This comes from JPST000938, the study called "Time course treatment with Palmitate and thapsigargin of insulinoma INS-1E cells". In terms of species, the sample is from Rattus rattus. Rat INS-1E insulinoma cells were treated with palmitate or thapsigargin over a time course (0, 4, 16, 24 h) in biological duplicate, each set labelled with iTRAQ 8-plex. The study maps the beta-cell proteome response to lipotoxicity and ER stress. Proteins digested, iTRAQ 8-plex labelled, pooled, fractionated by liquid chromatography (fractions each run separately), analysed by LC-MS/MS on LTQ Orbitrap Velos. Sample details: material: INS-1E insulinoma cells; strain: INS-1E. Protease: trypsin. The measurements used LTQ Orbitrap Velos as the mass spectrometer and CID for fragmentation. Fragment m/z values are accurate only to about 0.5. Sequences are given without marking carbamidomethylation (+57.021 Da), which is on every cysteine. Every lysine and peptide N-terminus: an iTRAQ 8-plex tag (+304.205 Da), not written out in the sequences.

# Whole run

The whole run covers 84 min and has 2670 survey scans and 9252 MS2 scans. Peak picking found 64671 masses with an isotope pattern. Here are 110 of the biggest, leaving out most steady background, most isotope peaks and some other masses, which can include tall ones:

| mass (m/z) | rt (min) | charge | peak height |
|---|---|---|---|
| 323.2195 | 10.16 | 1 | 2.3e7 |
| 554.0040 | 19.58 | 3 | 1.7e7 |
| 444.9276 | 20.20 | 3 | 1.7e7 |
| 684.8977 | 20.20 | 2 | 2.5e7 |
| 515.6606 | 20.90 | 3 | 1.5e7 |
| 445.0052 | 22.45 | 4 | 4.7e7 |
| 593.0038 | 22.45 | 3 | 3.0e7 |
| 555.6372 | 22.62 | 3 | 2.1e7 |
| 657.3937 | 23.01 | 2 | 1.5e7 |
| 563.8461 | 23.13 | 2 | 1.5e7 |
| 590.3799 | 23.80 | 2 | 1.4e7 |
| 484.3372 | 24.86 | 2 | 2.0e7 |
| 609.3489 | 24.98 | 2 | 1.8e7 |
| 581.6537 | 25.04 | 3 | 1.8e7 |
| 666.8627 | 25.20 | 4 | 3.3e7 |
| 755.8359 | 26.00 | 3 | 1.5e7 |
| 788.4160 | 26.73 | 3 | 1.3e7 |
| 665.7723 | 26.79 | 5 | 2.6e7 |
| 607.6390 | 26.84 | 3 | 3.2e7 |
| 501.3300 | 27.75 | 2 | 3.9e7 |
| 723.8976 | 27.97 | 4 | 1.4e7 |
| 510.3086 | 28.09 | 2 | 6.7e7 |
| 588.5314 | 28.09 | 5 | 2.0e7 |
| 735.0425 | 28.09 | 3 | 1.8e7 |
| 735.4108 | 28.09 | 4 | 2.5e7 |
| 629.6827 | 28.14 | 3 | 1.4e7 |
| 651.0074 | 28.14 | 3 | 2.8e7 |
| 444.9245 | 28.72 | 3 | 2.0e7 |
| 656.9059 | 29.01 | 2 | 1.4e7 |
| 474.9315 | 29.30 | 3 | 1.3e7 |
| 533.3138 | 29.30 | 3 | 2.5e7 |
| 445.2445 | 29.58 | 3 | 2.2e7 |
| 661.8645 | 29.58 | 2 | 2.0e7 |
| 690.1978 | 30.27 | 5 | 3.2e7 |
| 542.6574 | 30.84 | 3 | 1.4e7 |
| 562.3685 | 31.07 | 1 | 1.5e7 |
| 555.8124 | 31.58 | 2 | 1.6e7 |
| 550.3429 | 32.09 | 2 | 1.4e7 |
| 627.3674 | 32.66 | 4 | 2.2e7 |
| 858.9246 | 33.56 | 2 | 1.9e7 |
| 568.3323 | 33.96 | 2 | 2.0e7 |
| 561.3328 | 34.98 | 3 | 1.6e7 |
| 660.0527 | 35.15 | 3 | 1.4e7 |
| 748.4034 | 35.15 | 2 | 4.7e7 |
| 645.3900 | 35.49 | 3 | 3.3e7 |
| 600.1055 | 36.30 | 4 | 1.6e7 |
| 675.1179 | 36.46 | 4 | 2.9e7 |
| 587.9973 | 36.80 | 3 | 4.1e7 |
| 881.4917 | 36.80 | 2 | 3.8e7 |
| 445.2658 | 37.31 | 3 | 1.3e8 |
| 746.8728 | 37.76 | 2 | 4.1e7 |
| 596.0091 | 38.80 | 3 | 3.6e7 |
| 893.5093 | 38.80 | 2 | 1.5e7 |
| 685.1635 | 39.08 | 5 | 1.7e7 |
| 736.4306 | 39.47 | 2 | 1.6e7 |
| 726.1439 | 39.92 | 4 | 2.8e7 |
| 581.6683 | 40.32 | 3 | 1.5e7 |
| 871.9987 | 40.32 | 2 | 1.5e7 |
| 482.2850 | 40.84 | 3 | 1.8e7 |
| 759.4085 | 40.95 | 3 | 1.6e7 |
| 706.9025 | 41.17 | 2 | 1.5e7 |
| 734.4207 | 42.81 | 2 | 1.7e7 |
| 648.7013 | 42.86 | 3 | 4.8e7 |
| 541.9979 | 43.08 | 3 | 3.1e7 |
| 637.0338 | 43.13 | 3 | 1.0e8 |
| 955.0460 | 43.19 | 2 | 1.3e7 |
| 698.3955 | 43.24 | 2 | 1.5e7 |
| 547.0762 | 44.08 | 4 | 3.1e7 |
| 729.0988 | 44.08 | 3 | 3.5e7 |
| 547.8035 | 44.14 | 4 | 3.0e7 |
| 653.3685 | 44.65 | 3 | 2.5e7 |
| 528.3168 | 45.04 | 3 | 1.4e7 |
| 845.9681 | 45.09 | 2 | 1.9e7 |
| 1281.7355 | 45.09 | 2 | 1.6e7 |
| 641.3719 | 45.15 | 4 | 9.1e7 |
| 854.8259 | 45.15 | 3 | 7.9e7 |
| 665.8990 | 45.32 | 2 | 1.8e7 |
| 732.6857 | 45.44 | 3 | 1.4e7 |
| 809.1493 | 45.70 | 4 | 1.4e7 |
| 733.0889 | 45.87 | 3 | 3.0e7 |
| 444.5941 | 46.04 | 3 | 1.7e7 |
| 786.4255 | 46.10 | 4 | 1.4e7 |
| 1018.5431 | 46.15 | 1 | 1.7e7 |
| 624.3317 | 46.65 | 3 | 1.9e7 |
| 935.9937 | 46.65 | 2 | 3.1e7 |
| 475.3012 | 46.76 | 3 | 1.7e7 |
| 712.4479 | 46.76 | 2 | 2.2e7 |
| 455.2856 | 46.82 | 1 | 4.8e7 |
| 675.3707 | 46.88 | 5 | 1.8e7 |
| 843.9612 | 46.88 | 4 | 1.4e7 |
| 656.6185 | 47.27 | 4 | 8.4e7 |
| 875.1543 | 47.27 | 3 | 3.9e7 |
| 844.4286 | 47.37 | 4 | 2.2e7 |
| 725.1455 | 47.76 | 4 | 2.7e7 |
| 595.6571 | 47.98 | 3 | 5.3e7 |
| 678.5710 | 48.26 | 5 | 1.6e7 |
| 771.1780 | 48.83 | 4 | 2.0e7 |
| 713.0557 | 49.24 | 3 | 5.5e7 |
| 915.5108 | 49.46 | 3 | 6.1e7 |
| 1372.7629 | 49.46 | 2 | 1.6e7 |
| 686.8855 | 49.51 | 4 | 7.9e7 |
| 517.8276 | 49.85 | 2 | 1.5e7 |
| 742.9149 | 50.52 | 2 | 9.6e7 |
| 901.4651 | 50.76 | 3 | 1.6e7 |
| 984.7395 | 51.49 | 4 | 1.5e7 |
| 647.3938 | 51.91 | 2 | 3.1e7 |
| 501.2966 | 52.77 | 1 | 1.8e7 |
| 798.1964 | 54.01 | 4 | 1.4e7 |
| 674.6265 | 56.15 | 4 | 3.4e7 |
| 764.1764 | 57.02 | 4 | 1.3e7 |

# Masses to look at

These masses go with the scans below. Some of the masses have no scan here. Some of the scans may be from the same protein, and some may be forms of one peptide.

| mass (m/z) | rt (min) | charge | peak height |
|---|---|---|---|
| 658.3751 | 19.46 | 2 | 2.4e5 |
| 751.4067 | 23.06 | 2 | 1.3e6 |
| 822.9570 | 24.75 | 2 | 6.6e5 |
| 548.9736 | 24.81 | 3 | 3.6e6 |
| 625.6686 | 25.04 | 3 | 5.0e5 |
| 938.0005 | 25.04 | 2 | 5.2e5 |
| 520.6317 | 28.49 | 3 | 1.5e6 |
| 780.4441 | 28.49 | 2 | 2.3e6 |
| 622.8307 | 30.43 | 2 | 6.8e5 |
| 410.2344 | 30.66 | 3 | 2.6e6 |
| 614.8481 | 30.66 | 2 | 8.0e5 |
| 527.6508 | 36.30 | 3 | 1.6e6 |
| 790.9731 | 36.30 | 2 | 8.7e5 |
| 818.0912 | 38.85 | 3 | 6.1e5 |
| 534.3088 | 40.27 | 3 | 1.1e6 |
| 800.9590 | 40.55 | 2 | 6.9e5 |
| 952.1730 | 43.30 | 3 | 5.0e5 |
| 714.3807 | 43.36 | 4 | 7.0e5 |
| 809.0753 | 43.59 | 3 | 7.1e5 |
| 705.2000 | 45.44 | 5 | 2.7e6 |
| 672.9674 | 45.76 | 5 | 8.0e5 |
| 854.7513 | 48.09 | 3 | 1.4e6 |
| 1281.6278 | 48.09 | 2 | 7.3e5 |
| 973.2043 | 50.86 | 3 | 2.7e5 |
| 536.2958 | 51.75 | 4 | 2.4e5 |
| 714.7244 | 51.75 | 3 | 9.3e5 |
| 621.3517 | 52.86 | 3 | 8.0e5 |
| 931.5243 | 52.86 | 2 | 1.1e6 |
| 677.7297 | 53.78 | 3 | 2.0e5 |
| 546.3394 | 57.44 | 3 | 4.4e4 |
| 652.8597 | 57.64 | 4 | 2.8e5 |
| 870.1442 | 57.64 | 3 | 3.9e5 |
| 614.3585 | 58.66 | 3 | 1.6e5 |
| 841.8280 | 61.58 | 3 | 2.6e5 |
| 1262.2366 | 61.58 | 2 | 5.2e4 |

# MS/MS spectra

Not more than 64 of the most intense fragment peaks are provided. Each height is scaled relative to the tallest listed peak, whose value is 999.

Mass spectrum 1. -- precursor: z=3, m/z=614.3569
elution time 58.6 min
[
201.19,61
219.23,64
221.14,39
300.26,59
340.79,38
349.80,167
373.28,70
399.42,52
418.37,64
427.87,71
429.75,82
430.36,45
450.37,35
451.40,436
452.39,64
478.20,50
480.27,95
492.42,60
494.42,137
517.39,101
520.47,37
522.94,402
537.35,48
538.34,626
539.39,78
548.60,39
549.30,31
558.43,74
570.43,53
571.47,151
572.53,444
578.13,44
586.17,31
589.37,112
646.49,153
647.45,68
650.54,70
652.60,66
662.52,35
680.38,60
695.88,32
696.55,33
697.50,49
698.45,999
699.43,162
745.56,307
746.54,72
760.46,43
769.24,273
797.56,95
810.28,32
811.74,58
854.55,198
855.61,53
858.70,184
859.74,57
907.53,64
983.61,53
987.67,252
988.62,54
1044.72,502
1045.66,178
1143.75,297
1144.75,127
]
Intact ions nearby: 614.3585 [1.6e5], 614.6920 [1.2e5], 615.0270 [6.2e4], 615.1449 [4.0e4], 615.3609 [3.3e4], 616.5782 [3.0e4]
Interpreted peaks: 349.80 (y3 2+) | 399.42 (y4 2+) | 418.37 (b1) | 427.87 (y5 2+) | 429.75 (b5 2+) | 451.40 (y1) | 452.39 (y1 isotope) | 492.42 (y6 2+) | 494.42 (b6 2+) | 517.39 (b2) | 520.47 (y2-H2O) | 522.94 (b7 2+) | 538.34 (y2) | 539.39 (y2 isotope) | 572.53 (b8 2+) | 589.37 (y8-H2O 2+) | 646.49 (b3) | 647.45 (b3 isotope) | 652.60 (b9 2+) | 680.38 (y3-H2O) | 698.45 (y3) | 699.43 (y3 isotope) | 745.56 (b4) | 746.54 (b4 isotope) | 797.56 (y4) | 854.55 (y5) | 855.61 (y5 isotope) | 858.70 (b5) | 859.74 (b5 isotope) | 983.61 (y6) | 987.67 (b6) | 988.62 (b6 isotope) | 1044.72 (b7) | 1045.66 (b7 isotope) | 1143.75 (b8) | 1144.75 (b8 isotope)
Sequence: LVEVLEGVCSK [0.99]
Source protein: Protein disulfide isomerase Creld1 (Creld1, Q4V7F2, Rattus norvegicus)

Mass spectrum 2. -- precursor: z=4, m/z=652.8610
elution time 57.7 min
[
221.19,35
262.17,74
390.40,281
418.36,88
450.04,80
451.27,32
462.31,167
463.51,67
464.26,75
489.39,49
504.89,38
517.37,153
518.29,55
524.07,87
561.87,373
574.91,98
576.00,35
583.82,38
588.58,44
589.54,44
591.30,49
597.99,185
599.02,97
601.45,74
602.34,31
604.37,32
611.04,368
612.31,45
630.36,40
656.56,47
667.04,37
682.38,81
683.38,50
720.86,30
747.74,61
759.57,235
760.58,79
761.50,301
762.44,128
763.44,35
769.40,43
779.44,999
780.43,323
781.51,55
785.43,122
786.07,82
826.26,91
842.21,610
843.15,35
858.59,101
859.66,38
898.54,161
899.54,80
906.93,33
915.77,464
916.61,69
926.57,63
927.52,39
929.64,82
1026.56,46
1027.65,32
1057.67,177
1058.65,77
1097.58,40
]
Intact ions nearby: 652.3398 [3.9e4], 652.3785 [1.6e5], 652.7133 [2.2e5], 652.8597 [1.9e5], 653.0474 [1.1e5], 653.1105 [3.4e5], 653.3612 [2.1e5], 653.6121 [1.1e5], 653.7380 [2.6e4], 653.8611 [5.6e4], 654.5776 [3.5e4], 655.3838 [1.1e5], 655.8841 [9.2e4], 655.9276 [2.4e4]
Interpreted peaks: 262.17 (y2) | 390.40 (a1 or y7 2+) | 418.36 (b1) | 464.26 (y4) | 489.39 (b2) | 574.91 (b5 2+) | 588.58 (b3) | 611.04 (y5) | 656.56 (b6 2+) | 682.38 (y6) | 761.50 (y7-H2O) | 762.44 (y7-H2O isotope) | 779.44 (y7) | 780.43 (y7 isotope) | 785.43 (b8 2+) | 842.21 (b9 2+) | 915.77 (b10 2+) | 926.57 (y8) | 927.52 (y8 isotope)
Sequence: LAVQKYEELFPAFSDSR [0.99]
Source protein: Alpha-soluble NSF attachment protein (Napa, P54921, Rattus norvegicus)

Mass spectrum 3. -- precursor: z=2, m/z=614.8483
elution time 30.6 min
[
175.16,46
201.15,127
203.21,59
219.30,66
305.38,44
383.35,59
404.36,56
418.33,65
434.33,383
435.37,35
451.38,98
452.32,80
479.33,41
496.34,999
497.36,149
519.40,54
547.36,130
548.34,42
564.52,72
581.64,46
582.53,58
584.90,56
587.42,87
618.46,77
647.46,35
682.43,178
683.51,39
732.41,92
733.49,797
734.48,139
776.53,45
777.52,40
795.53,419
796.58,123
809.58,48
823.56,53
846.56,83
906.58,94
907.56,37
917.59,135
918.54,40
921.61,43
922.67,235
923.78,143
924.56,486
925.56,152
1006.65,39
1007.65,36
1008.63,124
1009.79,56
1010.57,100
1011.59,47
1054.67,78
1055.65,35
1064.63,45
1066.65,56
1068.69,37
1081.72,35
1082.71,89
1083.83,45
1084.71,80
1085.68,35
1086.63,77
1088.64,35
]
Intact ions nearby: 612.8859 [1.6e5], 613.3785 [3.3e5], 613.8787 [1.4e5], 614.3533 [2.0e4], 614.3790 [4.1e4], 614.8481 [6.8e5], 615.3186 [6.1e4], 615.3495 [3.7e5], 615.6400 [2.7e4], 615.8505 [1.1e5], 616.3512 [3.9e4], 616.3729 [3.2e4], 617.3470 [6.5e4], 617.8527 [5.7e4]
Interpreted peaks: 175.16 (y1) | 383.35 (y3) | 434.33 (b1) | 435.37 (b1 isotope) | 479.33 (y4-NH3) | 496.34 (y4) | 497.36 (y4 isotope) | 519.40 (a2) | 547.36 (b2) | 548.34 (b2 isotope) | 618.46 (b3) | 682.43 (y6) | 683.51 (y6 isotope) | 733.49 (b4) | 734.48 (b4 isotope) | 795.53 (y7) | 796.58 (y7 isotope) | 846.56 (b5) | 917.59 (b6) | 918.54 (b6 isotope) | 1054.67 (b7) | 1055.65 (b7 isotope)
Sequence: ELADIAHR [0.99]
Source protein: Fructose-bisphosphate aldolase A (Aldoa, P05065, Rattus norvegicus)

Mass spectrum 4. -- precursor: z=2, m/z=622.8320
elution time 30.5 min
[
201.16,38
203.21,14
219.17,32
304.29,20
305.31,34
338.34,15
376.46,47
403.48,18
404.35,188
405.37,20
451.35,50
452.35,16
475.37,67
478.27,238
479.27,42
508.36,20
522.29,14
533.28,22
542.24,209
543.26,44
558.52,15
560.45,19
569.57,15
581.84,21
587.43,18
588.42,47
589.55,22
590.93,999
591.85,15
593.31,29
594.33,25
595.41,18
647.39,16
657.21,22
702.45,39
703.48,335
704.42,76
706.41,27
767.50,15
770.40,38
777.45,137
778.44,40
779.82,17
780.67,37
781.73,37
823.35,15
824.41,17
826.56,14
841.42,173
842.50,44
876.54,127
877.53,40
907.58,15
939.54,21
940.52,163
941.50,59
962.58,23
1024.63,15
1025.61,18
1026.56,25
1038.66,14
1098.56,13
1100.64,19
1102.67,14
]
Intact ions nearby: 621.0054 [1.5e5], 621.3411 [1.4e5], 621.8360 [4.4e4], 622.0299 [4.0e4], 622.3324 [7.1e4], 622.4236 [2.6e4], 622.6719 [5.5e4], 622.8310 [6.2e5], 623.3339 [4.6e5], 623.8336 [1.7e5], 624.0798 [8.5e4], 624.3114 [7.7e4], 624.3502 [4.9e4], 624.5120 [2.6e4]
Interpreted peaks: 376.46 (a1) | 404.35 (b1) | 405.37 (b1 isotope) | 475.37 (b2) | 542.24 (y4) | 543.26 (y4 isotope) | 588.42 (b3) | 589.55 (b3 isotope) | 657.21 (y5) | 703.48 (b4) | 704.42 (b4 isotope) | 770.40 (y6) | 841.42 (y7) | 842.50 (y7 isotope) | 907.58 (b6)
Sequence: VAIDM[Oxidation]GYR [0.99]
Source protein: Aldo-keto reductase family 1 member B1 (Akr1b1, P07943, Rattus norvegicus)

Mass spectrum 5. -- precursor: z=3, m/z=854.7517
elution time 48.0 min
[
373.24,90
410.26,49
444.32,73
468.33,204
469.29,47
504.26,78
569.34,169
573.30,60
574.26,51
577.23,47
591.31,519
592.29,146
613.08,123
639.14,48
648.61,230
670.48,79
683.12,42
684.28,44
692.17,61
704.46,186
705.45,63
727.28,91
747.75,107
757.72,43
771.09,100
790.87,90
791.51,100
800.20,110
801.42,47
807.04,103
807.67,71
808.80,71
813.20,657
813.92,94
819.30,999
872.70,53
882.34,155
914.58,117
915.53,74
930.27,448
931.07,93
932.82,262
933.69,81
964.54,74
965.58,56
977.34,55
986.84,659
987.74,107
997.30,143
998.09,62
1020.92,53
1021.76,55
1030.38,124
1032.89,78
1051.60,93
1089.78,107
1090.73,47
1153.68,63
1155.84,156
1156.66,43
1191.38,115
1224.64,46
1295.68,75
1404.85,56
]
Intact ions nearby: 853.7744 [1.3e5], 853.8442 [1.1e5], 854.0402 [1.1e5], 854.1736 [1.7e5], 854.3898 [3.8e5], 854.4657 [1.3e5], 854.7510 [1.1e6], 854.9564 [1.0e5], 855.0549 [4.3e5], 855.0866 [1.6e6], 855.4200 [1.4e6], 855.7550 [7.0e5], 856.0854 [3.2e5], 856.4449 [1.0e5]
Interpreted peaks: 468.33 (b1) | 469.29 (b1 isotope) | 504.26 (y4) | 569.34 (b2) | 573.30 (y5-H2O) | 591.31 (y5) | 592.29 (y5 isotope) | 613.08 (b10 2+) | 648.61 (b11 2+) | 683.12 (b12-H2O 2+) | 692.17 (b12 2+) | 704.46 (y6) | 790.87 (b14-H2O 2+) | 800.20 (b14 2+) | 813.20 (y16 2+) | 930.27 (b16 2+) | 964.54 (y8) | 965.58 (y8 isotope) | 986.84 (b17 2+) | 1030.38 (b18 2+) | 1051.60 (y9) | 1153.68 (b9) | 1155.84 (b20 2+) | 1191.38 (b21 2+) | 1224.64 (b10) | 1295.68 (b11)
Sequence: YTPSGQSGAAASESLFISNHAY [0.99]
Source protein: Fructose-bisphosphate aldolase A (Aldoa, P05065, Rattus norvegicus)

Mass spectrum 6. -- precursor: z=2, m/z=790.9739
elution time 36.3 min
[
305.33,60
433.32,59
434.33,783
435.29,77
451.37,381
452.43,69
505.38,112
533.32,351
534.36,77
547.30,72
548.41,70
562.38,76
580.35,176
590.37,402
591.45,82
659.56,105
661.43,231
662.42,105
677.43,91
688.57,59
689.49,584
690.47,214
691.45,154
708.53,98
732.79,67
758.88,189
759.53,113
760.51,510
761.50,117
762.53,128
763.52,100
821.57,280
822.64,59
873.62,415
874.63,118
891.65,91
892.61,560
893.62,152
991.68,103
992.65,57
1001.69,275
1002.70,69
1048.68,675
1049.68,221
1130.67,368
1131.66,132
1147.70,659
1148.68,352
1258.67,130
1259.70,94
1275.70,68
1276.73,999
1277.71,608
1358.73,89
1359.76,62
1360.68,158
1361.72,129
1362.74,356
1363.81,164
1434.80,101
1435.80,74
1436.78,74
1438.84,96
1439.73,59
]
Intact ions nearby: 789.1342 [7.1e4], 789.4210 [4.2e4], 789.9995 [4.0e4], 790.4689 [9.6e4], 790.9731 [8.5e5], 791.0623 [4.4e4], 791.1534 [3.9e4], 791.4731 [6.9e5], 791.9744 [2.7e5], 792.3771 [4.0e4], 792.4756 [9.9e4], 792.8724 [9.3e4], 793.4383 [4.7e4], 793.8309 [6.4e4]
Interpreted peaks: 433.32 (y1-H2O) | 434.33 (b1) | 435.29 (b1 isotope) | 451.37 (y1) | 452.43 (y1 isotope) | 505.38 (a2) | 533.32 (b2) | 534.36 (b2 isotope) | 580.35 (y2) | 590.37 (b3) | 591.45 (b3 isotope) | 661.43 (a4) | 689.49 (b4) | 708.53 (y3) | 760.51 (b5) | 761.50 (b5 isotope) | 821.57 (y4) | 822.64 (y4 isotope) | 873.62 (b6) | 892.61 (y5) | 893.62 (y5 isotope) | 991.68 (y6) | 992.65 (y6 isotope) | 1001.69 (b7) | 1002.70 (b7 isotope) | 1048.68 (y7) | 1049.68 (y7 isotope) | 1130.67 (b8) | 1131.66 (b8 isotope) | 1147.70 (y8) | 1148.68 (y8 isotope)
Sequence: EVGVALQEK [0.99]
Source protein: Aldo-keto reductase family 1 member B1 (Akr1b1, P07943, Rattus norvegicus)

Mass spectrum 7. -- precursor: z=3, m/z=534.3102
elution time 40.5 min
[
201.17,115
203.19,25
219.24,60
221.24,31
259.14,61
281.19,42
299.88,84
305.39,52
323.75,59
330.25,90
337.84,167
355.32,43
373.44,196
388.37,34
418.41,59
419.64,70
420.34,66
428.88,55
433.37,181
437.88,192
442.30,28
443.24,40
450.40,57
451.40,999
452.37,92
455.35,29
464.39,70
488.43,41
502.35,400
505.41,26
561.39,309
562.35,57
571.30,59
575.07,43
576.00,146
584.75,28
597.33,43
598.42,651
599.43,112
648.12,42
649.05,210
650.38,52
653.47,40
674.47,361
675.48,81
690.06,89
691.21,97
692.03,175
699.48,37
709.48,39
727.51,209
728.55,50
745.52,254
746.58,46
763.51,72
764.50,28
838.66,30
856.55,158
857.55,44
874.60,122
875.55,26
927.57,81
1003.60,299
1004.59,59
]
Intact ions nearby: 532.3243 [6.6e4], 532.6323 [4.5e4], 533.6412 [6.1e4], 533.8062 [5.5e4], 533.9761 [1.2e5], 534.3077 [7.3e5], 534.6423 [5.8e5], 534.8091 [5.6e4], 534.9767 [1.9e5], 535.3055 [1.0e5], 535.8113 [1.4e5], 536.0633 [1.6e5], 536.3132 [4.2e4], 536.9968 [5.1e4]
Interpreted peaks: 299.88 (y2 2+) | 337.84 (b3 2+) | 373.44 (b4 2+) | 433.37 (b1) | 437.88 (b5 2+) | 451.40 (y1) | 452.37 (y1 isotope) | 464.39 (y5 2+) | 502.35 (b6 2+) | 561.39 (b2) | 562.35 (b2 isotope) | 576.00 (b7 2+ or y7-H2O 2+) | 598.42 (y2) | 599.43 (y2 isotope) | 674.47 (b3) | 675.48 (b3 isotope) | 709.48 (y3-H2O) | 727.51 (y3) | 728.55 (y3 isotope) | 745.52 (b4) | 746.58 (b4 isotope) | 856.55 (y4) | 874.60 (b5) | 875.55 (b5 isotope) | 927.57 (y5) | 1003.60 (b6) | 1004.59 (b6 isotope)
Sequence: QQIAEEFK [0.99]
Source protein: Annexin A5 (Anxa5, P14668, Rattus norvegicus)

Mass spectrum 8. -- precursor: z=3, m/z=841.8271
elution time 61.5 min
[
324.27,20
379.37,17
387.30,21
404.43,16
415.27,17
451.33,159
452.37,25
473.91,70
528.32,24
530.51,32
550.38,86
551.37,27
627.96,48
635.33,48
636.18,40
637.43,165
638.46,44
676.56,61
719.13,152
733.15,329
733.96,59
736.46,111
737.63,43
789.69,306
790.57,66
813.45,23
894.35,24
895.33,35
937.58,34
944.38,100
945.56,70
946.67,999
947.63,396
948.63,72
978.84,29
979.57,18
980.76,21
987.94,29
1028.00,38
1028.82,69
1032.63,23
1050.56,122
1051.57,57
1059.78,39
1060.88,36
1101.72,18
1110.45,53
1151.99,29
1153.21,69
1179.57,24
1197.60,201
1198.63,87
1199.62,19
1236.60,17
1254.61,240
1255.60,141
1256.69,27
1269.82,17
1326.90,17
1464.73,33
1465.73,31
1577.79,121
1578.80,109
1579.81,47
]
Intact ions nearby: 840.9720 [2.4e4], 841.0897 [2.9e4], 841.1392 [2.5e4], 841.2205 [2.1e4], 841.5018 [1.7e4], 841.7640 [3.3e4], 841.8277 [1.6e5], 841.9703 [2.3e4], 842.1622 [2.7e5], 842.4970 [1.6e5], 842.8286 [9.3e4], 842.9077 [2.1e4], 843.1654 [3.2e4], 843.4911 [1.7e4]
Interpreted peaks: 451.33 (y1) | 452.37 (y1 isotope) | 473.91 (y6 2+) | 530.51 (y7 2+) | 550.38 (y2) | 627.96 (b8 2+) | 635.33 (y9 2+) | 637.43 (y3) | 638.46 (y3 isotope) | 676.56 (b9 2+) | 733.15 (b10 2+) | 736.46 (y4) | 789.69 (b11 2+) | 937.58 (b5) | 944.38 (b14 2+) | 946.67 (y6) | 947.63 (y6 isotope) | 1050.56 (b6) | 1059.78 (y7) | 1179.57 (b7-H2O) | 1197.60 (b7) | 1198.63 (b7 isotope) | 1254.61 (b8) | 1255.60 (b8 isotope) | 1269.82 (y9) | 1326.90 (y10) | 1464.73 (b10) | 1465.73 (b10 isotope) | 1577.79 (b11) | 1578.80 (b11 isotope)
Sequence: VM[Oxidation]QEEIFGPILPIVSVK [0.99]
Source protein: Aldehyde dehydrogenase family 3 member A2 (Aldh3a2, P30839, Rattus norvegicus)

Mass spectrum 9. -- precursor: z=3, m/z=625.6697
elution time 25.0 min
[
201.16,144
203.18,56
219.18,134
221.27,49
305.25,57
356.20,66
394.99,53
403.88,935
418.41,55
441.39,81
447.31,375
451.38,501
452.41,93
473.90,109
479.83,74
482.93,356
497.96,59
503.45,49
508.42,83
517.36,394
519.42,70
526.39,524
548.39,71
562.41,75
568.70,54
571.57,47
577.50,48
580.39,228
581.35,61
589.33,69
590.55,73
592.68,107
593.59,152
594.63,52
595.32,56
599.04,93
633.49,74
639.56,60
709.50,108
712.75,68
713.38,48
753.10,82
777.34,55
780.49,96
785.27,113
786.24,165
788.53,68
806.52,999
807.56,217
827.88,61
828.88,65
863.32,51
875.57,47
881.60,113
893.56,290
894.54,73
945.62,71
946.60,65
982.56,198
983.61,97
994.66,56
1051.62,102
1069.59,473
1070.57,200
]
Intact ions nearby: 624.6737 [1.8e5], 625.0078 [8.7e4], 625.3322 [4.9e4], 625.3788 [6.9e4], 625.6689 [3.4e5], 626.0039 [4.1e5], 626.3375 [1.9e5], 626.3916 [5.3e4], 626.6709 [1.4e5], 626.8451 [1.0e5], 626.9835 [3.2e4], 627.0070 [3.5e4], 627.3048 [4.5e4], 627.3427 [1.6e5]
Interpreted peaks: 403.88 (y4 2+) | 441.39 (b5 2+) | 447.31 (y5 2+) | 451.38 (y1) | 452.41 (y1 isotope) | 482.93 (b6-H2O 2+) | 497.96 (y6 2+) | 519.42 (b2) | 526.39 (b7-H2O 2+) | 548.39 (y7 2+) | 562.41 (y2-H2O) | 580.39 (y2) | 581.35 (y2 isotope) | 633.49 (b3) | 709.50 (y3) | 780.49 (b4) | 788.53 (y4-H2O) | 806.52 (y4) | 807.56 (y4 isotope) | 875.57 (y5-H2O) | 881.60 (b5) | 893.56 (y5) | 894.54 (y5 isotope) | 982.56 (b6) | 983.61 (b6 isotope) | 994.66 (y6) | 1051.62 (b7-H2O) | 1069.59 (b7) | 1070.57 (b7 isotope)
Sequence: TLNM[Oxidation]TTSPEEK [0.99]
Source protein: GMP synthase [glutamine-hydrolyzing] (Gmps, Q4V7C6, Rattus norvegicus)

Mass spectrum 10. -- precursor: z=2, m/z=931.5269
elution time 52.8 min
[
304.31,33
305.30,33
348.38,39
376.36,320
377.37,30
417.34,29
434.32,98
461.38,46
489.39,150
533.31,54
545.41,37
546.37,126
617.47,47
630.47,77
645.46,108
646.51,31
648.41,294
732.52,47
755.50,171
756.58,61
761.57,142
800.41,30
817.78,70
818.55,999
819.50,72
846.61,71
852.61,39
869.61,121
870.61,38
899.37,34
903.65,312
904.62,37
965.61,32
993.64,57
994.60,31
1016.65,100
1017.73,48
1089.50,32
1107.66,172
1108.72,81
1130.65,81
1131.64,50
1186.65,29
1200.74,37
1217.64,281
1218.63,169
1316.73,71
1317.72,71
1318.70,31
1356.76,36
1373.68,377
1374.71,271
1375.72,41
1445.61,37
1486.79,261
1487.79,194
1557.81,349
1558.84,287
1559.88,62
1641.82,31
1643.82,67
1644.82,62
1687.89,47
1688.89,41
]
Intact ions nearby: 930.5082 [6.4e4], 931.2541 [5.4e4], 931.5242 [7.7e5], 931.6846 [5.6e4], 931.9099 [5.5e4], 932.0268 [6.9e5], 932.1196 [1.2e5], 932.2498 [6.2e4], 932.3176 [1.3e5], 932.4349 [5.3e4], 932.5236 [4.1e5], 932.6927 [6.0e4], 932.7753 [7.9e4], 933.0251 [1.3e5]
Interpreted peaks: 304.31 (y2) | 348.38 (a1) | 376.36 (b1) | 377.37 (b1 isotope) | 417.34 (y3) | 461.38 (a2) | 489.39 (b2) | 545.41 (y4) | 546.37 (b3) | 617.47 (a4) | 645.46 (b4) | 646.51 (b4 isotope) | 732.52 (b5) | 755.50 (y6) | 756.58 (y6 isotope) | 818.55 (a6) | 846.61 (b6) | 869.61 (y7) | 870.61 (y7 isotope) | 965.61 (a7) | 993.64 (b7) | 994.60 (b7 isotope) | 1016.65 (y8) | 1017.73 (y8 isotope) | 1107.66 (b8) | 1108.72 (b8 isotope) | 1130.65 (y9) | 1131.64 (y9 isotope) | 1186.65 (b9-H2O) | 1200.74 (y10-NH3) | 1217.64 (y10) | 1218.63 (y10 isotope) | 1316.73 (y11) | 1317.72 (b10) | 1318.70 (b10 isotope) | 1356.76 (y12-NH3) | 1373.68 (y12) | 1374.71 (y12 isotope) | 1486.79 (y13) | 1487.79 (y13 isotope) | 1687.89 (b13) | 1688.89 (b13 isotope)
Sequence: AIGVSNFNPLQIER [0.99]
Source protein: Aldo-keto reductase family 1 member B1 (Akr1b1, P07943, Rattus norvegicus)

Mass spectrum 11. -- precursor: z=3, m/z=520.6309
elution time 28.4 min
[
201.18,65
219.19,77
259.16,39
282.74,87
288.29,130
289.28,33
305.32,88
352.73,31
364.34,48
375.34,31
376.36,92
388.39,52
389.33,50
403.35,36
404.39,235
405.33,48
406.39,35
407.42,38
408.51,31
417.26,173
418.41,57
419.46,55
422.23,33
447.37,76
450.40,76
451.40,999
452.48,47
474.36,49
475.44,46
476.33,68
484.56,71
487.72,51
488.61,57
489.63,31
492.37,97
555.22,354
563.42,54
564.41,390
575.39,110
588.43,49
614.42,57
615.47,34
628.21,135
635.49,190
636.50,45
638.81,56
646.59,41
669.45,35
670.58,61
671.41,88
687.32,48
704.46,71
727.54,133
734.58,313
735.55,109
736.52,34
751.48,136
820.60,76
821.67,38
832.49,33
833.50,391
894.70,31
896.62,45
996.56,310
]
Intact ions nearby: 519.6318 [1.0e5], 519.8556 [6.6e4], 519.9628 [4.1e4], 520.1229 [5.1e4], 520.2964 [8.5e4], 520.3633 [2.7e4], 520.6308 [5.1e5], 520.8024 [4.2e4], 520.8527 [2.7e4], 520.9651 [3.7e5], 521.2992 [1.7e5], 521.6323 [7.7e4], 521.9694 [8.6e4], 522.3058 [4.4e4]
Interpreted peaks: 282.74 (y2 2+) | 288.29 (b3 2+) | 352.73 (b4 2+) | 364.34 (y3 2+) | 376.36 (b1) | 417.26 (b5 2+) | 447.37 (b2) | 451.40 (y1) | 452.48 (y1 isotope) | 555.22 (b7 2+) | 564.41 (y2) | 575.39 (b3) | 704.46 (b4) | 727.54 (y3) | 833.50 (b5) | 996.56 (b6)
Sequence: AAQEEYIK [0.99]
Source protein: Fructose-bisphosphate aldolase A (Aldoa, P05065, Rattus norvegicus)

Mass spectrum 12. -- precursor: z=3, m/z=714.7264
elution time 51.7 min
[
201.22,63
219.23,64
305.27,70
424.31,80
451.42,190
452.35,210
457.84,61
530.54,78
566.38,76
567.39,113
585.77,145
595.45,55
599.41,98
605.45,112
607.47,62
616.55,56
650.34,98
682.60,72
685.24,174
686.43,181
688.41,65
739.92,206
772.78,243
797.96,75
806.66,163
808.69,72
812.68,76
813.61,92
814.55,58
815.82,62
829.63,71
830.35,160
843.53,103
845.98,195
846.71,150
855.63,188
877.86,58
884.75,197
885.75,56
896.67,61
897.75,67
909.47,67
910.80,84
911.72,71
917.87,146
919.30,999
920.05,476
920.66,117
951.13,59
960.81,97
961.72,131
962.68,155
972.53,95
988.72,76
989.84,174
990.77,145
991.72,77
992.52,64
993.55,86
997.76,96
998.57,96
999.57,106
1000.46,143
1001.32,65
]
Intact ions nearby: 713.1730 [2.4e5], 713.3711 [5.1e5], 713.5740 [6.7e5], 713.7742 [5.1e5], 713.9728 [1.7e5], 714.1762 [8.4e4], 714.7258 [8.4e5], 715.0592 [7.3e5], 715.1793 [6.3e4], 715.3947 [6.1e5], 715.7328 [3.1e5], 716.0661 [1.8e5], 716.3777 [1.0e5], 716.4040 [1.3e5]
Interpreted peaks: 424.31 (a1) | 451.42 (y1) | 452.35 (b1) | 530.54 (b6 2+) | 585.77 (y7 2+) | 599.41 (b2) | 607.47 (y2) | 650.34 (y8 2+) | 686.43 (a3) | 772.78 (y10 2+) | 843.53 (b4) | 845.98 (y11 2+) | 846.71 (b11 2+) | 920.66 (y5) | 972.53 (b5)
Sequence: FFDEESYSLLRK [0.99]
Source protein: Translocon-associated protein subunit delta (Ssr4, Q07984, Rattus norvegicus)

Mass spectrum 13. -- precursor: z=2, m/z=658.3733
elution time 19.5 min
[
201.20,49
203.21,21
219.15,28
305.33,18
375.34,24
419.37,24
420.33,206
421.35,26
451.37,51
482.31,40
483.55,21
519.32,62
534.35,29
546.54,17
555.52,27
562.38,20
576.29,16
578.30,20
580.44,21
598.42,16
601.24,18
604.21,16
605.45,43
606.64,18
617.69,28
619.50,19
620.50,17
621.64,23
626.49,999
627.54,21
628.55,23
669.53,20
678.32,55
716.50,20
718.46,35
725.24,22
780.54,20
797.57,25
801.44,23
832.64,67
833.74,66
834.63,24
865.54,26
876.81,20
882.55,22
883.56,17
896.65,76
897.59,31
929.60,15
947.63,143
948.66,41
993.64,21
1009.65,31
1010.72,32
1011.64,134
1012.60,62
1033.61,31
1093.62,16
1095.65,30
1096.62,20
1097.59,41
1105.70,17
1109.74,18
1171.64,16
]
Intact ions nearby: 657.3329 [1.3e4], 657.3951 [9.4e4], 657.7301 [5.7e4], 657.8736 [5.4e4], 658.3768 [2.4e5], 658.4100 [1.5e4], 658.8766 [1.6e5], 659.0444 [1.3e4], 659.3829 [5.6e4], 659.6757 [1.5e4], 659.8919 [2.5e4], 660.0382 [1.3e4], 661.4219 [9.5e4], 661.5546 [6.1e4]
Interpreted peaks: -
Sequence: unknown

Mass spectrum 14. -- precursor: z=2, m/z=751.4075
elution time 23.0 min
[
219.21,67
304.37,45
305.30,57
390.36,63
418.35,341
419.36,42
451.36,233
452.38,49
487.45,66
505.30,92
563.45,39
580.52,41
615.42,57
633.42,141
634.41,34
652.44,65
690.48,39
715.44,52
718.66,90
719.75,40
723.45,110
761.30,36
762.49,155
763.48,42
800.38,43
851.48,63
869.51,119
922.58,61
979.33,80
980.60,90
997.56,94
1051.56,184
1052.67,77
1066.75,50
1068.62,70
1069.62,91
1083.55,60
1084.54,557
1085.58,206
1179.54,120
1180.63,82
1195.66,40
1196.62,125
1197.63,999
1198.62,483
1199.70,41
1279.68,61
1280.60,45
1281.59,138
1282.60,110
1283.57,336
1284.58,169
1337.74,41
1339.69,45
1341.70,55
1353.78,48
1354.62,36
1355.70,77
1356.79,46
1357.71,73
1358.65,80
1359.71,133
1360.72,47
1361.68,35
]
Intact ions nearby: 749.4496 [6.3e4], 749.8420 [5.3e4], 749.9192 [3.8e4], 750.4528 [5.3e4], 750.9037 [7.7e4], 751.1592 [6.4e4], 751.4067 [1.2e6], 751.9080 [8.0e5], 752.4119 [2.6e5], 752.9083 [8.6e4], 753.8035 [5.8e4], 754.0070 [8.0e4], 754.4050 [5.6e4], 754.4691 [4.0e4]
Interpreted peaks: 390.36 (a1) | 418.35 (b1) | 419.36 (b1 isotope) | 451.36 (y1) | 452.38 (y1 isotope) | 487.45 (b2-H2O) | 505.30 (b2) | 563.45 (y2-NH3) | 580.52 (y2) | 615.42 (b3-H2O) | 633.42 (b3) | 634.41 (b3 isotope) | 723.45 (y3-NH3) | 762.49 (b4) | 763.48 (b4 isotope) | 851.48 (y4-H2O) | 869.51 (y4) | 922.58 (b5) | 980.60 (y5-NH3) | 997.56 (y5) | 1051.56 (b6) | 1052.67 (b6 isotope) | 1084.54 (y6) | 1085.58 (y6 isotope)
Sequence: LSQECEK [0.98]
Source protein: Heat shock 70 kDa protein 4 (Hspa4, O88600, Rattus norvegicus)

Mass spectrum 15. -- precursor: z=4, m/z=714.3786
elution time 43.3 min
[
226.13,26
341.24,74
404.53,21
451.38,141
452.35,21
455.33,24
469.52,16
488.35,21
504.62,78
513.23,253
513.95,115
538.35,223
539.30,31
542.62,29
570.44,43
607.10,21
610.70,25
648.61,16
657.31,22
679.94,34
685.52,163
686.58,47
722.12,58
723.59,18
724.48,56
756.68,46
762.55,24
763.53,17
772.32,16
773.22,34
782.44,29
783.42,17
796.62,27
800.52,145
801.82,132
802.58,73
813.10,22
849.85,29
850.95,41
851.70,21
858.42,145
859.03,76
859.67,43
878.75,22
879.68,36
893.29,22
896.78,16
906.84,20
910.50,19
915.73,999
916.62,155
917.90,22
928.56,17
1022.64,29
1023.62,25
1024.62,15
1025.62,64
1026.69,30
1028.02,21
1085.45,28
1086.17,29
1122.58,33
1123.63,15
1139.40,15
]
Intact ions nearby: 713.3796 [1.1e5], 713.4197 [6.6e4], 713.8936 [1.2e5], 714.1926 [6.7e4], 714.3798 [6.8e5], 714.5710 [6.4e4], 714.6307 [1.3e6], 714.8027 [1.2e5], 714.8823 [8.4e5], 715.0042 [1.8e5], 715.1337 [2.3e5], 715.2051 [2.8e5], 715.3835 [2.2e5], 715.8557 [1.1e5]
Interpreted peaks: 451.38 (y1) | 452.35 (y1 isotope) | 513.23 (y6 2+) | 538.35 (y2) | 539.30 (y2 isotope) | 570.44 (y7 2+) | 685.52 (y3) | 686.58 (y3 isotope) | 722.12 (b8 2+) | 782.44 (y4-H2O) | 783.42 (y4-H2O isotope) | 800.52 (y4) | 801.82 (b9 2+) | 858.42 (b10 2+) | 915.73 (b11 2+) | 928.56 (y5) | 1025.62 (y6) | 1026.69 (y6 isotope) | 1028.02 (b13 2+)
Sequence: AKEFGATECINPQDFSK [0.99]
Source protein: Alcohol dehydrogenase class-3 (Adh5, P12711, Rattus norvegicus)

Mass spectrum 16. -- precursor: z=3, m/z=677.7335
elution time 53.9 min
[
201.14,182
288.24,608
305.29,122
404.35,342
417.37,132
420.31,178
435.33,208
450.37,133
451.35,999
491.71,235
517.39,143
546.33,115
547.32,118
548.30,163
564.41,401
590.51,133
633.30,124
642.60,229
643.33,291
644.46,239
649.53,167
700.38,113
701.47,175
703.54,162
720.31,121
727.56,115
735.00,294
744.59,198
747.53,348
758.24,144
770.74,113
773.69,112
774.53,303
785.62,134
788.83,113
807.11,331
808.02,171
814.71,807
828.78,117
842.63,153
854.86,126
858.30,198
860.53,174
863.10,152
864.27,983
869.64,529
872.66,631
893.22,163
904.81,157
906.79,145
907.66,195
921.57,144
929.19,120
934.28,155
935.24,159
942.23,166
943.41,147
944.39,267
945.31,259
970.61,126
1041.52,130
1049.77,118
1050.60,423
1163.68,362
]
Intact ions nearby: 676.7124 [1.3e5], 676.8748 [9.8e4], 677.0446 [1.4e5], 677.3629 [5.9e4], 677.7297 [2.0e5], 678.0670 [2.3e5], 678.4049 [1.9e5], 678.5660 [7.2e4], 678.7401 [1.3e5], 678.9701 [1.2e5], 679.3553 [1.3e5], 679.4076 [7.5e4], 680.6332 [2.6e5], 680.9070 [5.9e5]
Interpreted peaks: 288.24 (y2) | 404.35 (b1) | 417.37 (y3) | 517.39 (b2) | 546.33 (y4) | 590.51 (a3) | 643.33 (y5) | 744.59 (y6) | 747.53 (b4) | 758.24 (y13 2+) | 814.71 (y14 2+) | 842.63 (b5-H2O) | 860.53 (b5) | 872.66 (b13 2+) | 929.19 (b14 2+)
Sequence: VLTEIIASRTPEELR [0.99]
Source protein: Annexin A5 (Anxa5, P14668, Rattus norvegicus)

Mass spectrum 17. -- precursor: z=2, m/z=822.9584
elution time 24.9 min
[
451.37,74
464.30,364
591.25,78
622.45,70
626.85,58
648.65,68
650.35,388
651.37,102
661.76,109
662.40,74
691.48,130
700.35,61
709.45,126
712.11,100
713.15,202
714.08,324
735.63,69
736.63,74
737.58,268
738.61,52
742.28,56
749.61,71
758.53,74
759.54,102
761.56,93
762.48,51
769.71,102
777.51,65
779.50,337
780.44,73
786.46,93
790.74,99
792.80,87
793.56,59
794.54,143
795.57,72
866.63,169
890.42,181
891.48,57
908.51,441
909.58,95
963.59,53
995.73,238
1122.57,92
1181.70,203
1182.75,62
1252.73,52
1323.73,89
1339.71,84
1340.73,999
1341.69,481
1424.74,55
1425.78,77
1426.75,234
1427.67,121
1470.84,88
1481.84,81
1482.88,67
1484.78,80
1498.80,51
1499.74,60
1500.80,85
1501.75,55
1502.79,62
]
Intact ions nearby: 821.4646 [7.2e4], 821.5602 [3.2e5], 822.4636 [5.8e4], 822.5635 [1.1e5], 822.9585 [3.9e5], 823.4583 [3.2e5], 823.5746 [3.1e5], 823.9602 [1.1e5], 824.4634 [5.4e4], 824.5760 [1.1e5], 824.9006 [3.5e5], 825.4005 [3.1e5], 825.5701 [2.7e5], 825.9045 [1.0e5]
Interpreted peaks: 464.30 (y4) | 650.35 (y6) | 651.37 (y6 isotope) | 709.45 (a1) | 737.58 (b1) | 738.61 (b1 isotope) | 779.50 (y7) | 780.44 (y7 isotope) | 866.63 (b2) | 890.42 (y8-H2O) | 908.51 (y8) | 909.58 (y8 isotope) | 995.73 (b3) | 1181.70 (b5) | 1182.75 (b5 isotope) | 1252.73 (b6) | 1470.84 (b8)
Sequence: KEEGEAFAR [0.99]
Source protein: Ras-related protein Rab-2A (Rab2a, P05712, Rattus norvegicus)

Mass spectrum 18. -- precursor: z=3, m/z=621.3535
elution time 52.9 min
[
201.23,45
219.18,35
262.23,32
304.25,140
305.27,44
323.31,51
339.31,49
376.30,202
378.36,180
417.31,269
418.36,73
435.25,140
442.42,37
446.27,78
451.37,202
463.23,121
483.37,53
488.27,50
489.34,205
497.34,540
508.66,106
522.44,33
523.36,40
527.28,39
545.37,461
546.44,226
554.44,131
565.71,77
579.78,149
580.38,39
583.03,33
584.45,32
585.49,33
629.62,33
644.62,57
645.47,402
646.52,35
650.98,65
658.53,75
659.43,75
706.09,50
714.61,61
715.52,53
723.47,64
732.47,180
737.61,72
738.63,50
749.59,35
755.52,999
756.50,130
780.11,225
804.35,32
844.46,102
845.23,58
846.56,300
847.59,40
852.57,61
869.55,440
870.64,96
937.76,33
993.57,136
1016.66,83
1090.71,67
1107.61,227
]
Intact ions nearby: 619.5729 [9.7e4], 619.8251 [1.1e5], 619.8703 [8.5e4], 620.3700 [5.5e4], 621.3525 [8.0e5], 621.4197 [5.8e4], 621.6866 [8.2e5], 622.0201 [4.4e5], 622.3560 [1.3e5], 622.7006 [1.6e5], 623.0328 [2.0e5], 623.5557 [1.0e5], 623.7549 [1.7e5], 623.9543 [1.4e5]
The same neutral mass as scan 10, in a different charge state and at about the same time. The peaks in common include that scan's b7, b8, y2, y3, y4, y6, y7 and y8.
Interpreted peaks: 304.25 (y2) | 376.30 (b1) | 378.36 (y6 2+) | 417.31 (y3) | 418.36 (y3 isotope) | 435.25 (y7 2+) | 489.34 (b2) | 497.34 (b7 2+) | 508.66 (y8 2+) | 527.28 (y4-H2O) | 545.37 (y4) | 554.44 (b8 2+) | 645.47 (b4) | 646.52 (b4 isotope) | 658.53 (y5) | 723.47 (b11 2+) | 732.47 (b5) | 755.52 (y6) | 756.50 (y6 isotope) | 780.11 (b12 2+) | 844.46 (b13 2+) | 846.56 (b6) | 847.59 (b6 isotope) | 869.55 (y7) | 870.64 (y7 isotope) | 993.57 (b7) | 1016.66 (y8) | 1107.61 (b8)
Sequence: AIGVSNFNPLQIER [0.99]
Source protein: Aldo-keto reductase family 1 member B1 (Akr1b1, P07943, Rattus norvegicus)

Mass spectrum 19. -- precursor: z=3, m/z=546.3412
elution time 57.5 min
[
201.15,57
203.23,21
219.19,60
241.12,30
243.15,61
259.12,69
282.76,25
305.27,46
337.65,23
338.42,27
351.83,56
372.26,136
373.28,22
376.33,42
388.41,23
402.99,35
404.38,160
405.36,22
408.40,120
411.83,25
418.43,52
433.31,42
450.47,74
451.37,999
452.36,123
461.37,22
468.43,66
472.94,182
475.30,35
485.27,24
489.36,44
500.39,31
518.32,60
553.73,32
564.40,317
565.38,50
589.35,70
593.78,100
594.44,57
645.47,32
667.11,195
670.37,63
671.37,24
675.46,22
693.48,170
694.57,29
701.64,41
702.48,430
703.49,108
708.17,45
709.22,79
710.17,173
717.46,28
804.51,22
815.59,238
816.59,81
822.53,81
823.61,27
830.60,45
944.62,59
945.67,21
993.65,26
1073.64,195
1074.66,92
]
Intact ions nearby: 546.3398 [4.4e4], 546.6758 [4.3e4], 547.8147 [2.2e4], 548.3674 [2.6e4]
Interpreted peaks: 282.76 (y2 2+) | 351.83 (b4 2+) | 376.33 (a1) | 404.38 (b1) | 405.36 (b1 isotope) | 408.40 (b5 2+) | 411.83 (y4 2+) | 433.31 (y1-H2O) | 451.37 (y1) | 452.36 (y1 isotope) | 468.43 (y5 2+) | 472.94 (b6 2+) | 564.40 (y2) | 565.38 (y2 isotope) | 589.35 (b3) | 593.78 (b8 2+) | 675.46 (y3-H2O) | 693.48 (y3) | 694.57 (y3 isotope) | 702.48 (b4) | 703.49 (b4 isotope) | 804.51 (y4-H2O) | 815.59 (b5) | 816.59 (b5 isotope) | 822.53 (y4) | 823.61 (y4 isotope) | 944.62 (b6) | 945.67 (b6 isotope) | 1073.64 (b7) | 1074.66 (b7 isotope)
Sequence: VQGILEELK [0.99]
Source protein: LAS1-like, ribosome biogenesis factor (Las1l, A0A096MJM8, Rattus norvegicus)

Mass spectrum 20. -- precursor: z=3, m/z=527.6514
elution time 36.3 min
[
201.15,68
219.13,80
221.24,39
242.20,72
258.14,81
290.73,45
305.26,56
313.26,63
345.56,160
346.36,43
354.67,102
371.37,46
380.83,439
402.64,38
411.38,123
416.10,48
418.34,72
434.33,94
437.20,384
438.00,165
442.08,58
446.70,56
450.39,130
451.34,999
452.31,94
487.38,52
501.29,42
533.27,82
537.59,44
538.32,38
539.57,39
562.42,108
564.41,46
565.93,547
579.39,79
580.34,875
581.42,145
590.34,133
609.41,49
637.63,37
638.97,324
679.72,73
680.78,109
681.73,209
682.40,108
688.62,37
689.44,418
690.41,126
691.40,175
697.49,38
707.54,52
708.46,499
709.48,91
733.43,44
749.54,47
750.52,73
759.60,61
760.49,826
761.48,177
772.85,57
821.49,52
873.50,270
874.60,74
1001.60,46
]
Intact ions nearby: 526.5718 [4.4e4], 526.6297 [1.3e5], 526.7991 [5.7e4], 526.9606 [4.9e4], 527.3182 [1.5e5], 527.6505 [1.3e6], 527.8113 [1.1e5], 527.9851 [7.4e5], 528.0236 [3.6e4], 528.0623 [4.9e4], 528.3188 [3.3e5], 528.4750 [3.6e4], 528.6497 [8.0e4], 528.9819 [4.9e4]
The same neutral mass as scan 6, in a different charge state and at about the same time. Recurring here: scan 6's b4, b5, b6, b7, y1, y2, y3 and y4.
Interpreted peaks: 290.73 (y2 2+) | 345.56 (b4 2+) | 354.67 (y3 2+) | 380.83 (b5 2+) | 411.38 (y4 2+) | 434.33 (b1 or y1-NH3) | 437.20 (b6 2+) | 446.70 (y5 2+) | 451.34 (y1) | 452.31 (y1 isotope) | 501.29 (b7 2+) | 533.27 (b2) | 562.42 (a3 or y2-H2O) | 565.93 (b8 2+) | 580.34 (y2) | 581.42 (y2 isotope) | 590.34 (b3) | 689.44 (b4) | 691.40 (y3-NH3) | 708.46 (y3) | 709.48 (y3 isotope) | 760.49 (b5) | 761.48 (b5 isotope) | 821.49 (y4) | 873.50 (b6) | 874.60 (b6 isotope) | 1001.60 (b7)
Sequence: EVGVALQEK [0.99]
Source protein: Aldo-keto reductase family 1 member B1 (Akr1b1, P07943, Rattus norvegicus)

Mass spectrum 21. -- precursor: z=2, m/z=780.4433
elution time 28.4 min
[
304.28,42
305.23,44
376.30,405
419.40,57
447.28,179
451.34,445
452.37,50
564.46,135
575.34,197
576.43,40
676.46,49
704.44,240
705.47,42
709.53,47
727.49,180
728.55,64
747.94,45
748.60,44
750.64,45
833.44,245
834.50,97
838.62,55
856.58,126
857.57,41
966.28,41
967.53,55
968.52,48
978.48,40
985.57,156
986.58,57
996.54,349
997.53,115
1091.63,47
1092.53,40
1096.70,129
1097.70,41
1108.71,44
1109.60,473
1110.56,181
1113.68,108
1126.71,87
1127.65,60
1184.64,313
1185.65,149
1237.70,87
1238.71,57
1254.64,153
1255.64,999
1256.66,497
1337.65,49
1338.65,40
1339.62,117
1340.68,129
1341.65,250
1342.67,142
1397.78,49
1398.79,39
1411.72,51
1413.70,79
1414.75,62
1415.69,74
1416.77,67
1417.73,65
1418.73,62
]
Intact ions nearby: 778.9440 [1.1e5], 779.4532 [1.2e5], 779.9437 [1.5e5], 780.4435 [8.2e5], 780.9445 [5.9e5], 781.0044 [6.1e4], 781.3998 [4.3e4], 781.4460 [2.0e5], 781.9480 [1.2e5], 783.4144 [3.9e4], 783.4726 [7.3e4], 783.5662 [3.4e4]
The same neutral mass as scan 11, at another charge and at about the same time. Shared peaks include scan 11's b2, b3, b4, b5, b6, y1, y2 and y3.
Interpreted peaks: 376.30 (b1) | 419.40 (a2) | 447.28 (b2) | 451.34 (y1) | 452.37 (y1 isotope) | 564.46 (y2) | 575.34 (b3) | 576.43 (b3 isotope) | 676.46 (a4) | 704.44 (b4) | 705.47 (b4 isotope) | 709.53 (y3-H2O) | 727.49 (y3) | 728.55 (y3 isotope) | 833.44 (b5) | 834.50 (b5 isotope) | 838.62 (y4-H2O) | 856.58 (y4) | 857.57 (y4 isotope) | 967.53 (y5-H2O) | 978.48 (b6-H2O) | 985.57 (y5) | 986.58 (y5 isotope) | 996.54 (b6) | 997.53 (b6 isotope) | 1091.63 (b7-H2O) | 1096.70 (y6-NH3) | 1097.70 (y6-NH3 isotope) | 1109.60 (b7) | 1110.56 (b7 isotope) | 1113.68 (y6) | 1184.64 (y7) | 1185.65 (y7 isotope)
Sequence: AAQEEYIK [0.99]
Source protein: Fructose-bisphosphate aldolase A (Aldoa, P05065, Rattus norvegicus)

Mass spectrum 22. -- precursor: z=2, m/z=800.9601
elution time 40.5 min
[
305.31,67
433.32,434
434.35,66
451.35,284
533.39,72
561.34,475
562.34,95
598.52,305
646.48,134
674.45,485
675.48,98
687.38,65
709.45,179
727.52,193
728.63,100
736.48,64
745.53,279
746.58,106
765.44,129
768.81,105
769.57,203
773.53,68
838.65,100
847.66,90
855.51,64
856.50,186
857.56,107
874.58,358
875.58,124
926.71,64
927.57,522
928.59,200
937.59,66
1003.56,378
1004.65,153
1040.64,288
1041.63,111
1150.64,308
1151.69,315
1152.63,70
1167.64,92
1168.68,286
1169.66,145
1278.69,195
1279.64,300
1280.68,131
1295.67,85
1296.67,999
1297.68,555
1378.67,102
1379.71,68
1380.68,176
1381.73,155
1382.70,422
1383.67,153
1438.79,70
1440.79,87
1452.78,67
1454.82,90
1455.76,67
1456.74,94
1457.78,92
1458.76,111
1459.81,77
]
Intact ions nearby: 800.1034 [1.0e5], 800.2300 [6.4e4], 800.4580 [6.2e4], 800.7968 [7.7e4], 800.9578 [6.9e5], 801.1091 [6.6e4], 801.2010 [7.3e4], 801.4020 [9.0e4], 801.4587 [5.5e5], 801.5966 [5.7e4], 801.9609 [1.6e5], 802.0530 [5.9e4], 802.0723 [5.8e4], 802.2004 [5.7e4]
The same neutral mass as scan 7, at another charge and at about the same time. Shared peaks include scan 7's b3, b4, b5, b6, y1, y2, y4 and y5.
Interpreted peaks: 433.32 (b1) | 451.35 (y1) | 533.39 (a2) | 561.34 (b2) | 562.34 (b2 isotope) | 598.52 (y2) | 646.48 (a3) | 674.45 (b3) | 675.48 (b3 isotope) | 709.45 (y3-H2O) | 727.52 (y3 or b4-H2O) | 745.53 (b4) | 746.58 (b4 isotope) | 856.50 (y4) | 857.56 (y4 isotope) | 874.58 (b5) | 875.58 (b5 isotope) | 927.57 (y5) | 928.59 (y5 isotope) | 1003.56 (b6) | 1004.65 (b6 isotope) | 1040.64 (y6) | 1041.63 (y6 isotope) | 1150.64 (b7) | 1151.69 (y7-NH3) | 1152.63 (y7-NH3 isotope) | 1168.68 (y7) | 1169.66 (y7 isotope)
Sequence: QQIAEEFK [0.99]
Source protein: Annexin A5 (Anxa5, P14668, Rattus norvegicus)

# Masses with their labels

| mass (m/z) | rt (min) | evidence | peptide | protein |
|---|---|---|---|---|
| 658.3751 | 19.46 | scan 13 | unknown | - |
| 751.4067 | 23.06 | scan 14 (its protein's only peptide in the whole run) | LSQECEK | Hspa4 (rests on one peptide) |
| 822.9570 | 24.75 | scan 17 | KEEGEAFAR | Rab2a |
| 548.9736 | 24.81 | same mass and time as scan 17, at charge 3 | KEEGEAFAR | Rab2a |
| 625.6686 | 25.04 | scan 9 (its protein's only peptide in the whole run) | TLNM[Oxidation]TTSPEEK | Gmps (rests on one peptide) |
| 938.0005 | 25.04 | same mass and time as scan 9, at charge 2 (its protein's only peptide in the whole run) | TLNM[Oxidation]TTSPEEK | Gmps (rests on one peptide) |
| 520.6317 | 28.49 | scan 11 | AAQEEYIK | Aldoa |
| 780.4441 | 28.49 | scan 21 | AAQEEYIK | Aldoa |
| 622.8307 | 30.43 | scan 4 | VAIDM[Oxidation]GYR | Akr1b1 |
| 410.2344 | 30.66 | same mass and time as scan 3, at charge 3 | ELADIAHR | Aldoa |
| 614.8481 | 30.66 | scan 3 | ELADIAHR | Aldoa |
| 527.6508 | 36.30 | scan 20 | EVGVALQEK | Akr1b1 |
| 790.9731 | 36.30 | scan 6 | EVGVALQEK | Akr1b1 |
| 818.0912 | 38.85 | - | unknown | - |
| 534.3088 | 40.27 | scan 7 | QQIAEEFK | Anxa5 |
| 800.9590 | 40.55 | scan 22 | QQIAEEFK | Anxa5 |
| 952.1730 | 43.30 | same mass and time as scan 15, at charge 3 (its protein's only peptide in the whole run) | AKEFGATECINPQDFSK | Adh5 (rests on one peptide) |
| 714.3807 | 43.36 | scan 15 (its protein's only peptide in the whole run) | AKEFGATECINPQDFSK | Adh5 (rests on one peptide) |
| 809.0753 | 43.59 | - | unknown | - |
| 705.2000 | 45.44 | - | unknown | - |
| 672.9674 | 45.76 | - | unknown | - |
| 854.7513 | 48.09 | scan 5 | YTPSGQSGAAASESLFISNHAY | Aldoa |
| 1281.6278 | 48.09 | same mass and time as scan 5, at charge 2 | YTPSGQSGAAASESLFISNHAY | Aldoa |
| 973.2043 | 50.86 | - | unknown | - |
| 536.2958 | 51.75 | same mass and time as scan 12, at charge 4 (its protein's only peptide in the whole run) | FFDEESYSLLRK | Ssr4 (rests on one peptide) |
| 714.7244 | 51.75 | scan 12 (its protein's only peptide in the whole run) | FFDEESYSLLRK | Ssr4 (rests on one peptide) |
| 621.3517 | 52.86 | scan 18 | AIGVSNFNPLQIER | Akr1b1 |
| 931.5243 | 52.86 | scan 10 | AIGVSNFNPLQIER | Akr1b1 |
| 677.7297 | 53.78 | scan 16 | VLTEIIASRTPEELR | Anxa5 |
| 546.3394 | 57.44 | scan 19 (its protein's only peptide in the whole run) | VQGILEELK | Las1l (rests on one peptide) |
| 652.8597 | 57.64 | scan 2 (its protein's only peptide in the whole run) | LAVQKYEELFPAFSDSR | Napa (rests on one peptide) |
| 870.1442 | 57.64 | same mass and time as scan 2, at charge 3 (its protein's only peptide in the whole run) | LAVQKYEELFPAFSDSR | Napa (rests on one peptide) |
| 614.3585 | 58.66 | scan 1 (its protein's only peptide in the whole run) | LVEVLEGVCSK | Creld1 (rests on one peptide) |
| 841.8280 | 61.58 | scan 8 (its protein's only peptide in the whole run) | VM[Oxidation]QEEIFGPILPIVSVK | Aldh3a2 (rests on one peptide) |
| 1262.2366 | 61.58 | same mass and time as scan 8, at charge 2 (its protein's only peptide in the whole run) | VM[Oxidation]QEEIFGPILPIVSVK | Aldh3a2 (rests on one peptide) |

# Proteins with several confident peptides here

- Scans 3, 5, 11 and 21: 3 peptides of Fructose-bisphosphate aldolase A (Aldoa, P05065, Rattus norvegicus). These scans cover residues 15-22, 323-330 and 343-364 of its 364 residues.
- Scans 4, 6, 10, 18 and 20: 3 peptides of Aldo-keto reductase family 1 member B1 (Akr1b1, P07943, Rattus norvegicus). These scans cover residues 34-41, 54-62 and 156-169 of its 316 residues.
- Scans 7, 16 and 22: 2 peptides of Annexin A5 (Anxa5, P14668, Rattus norvegicus). These scans cover residues 49-56 and 107-121 of its 319 residues.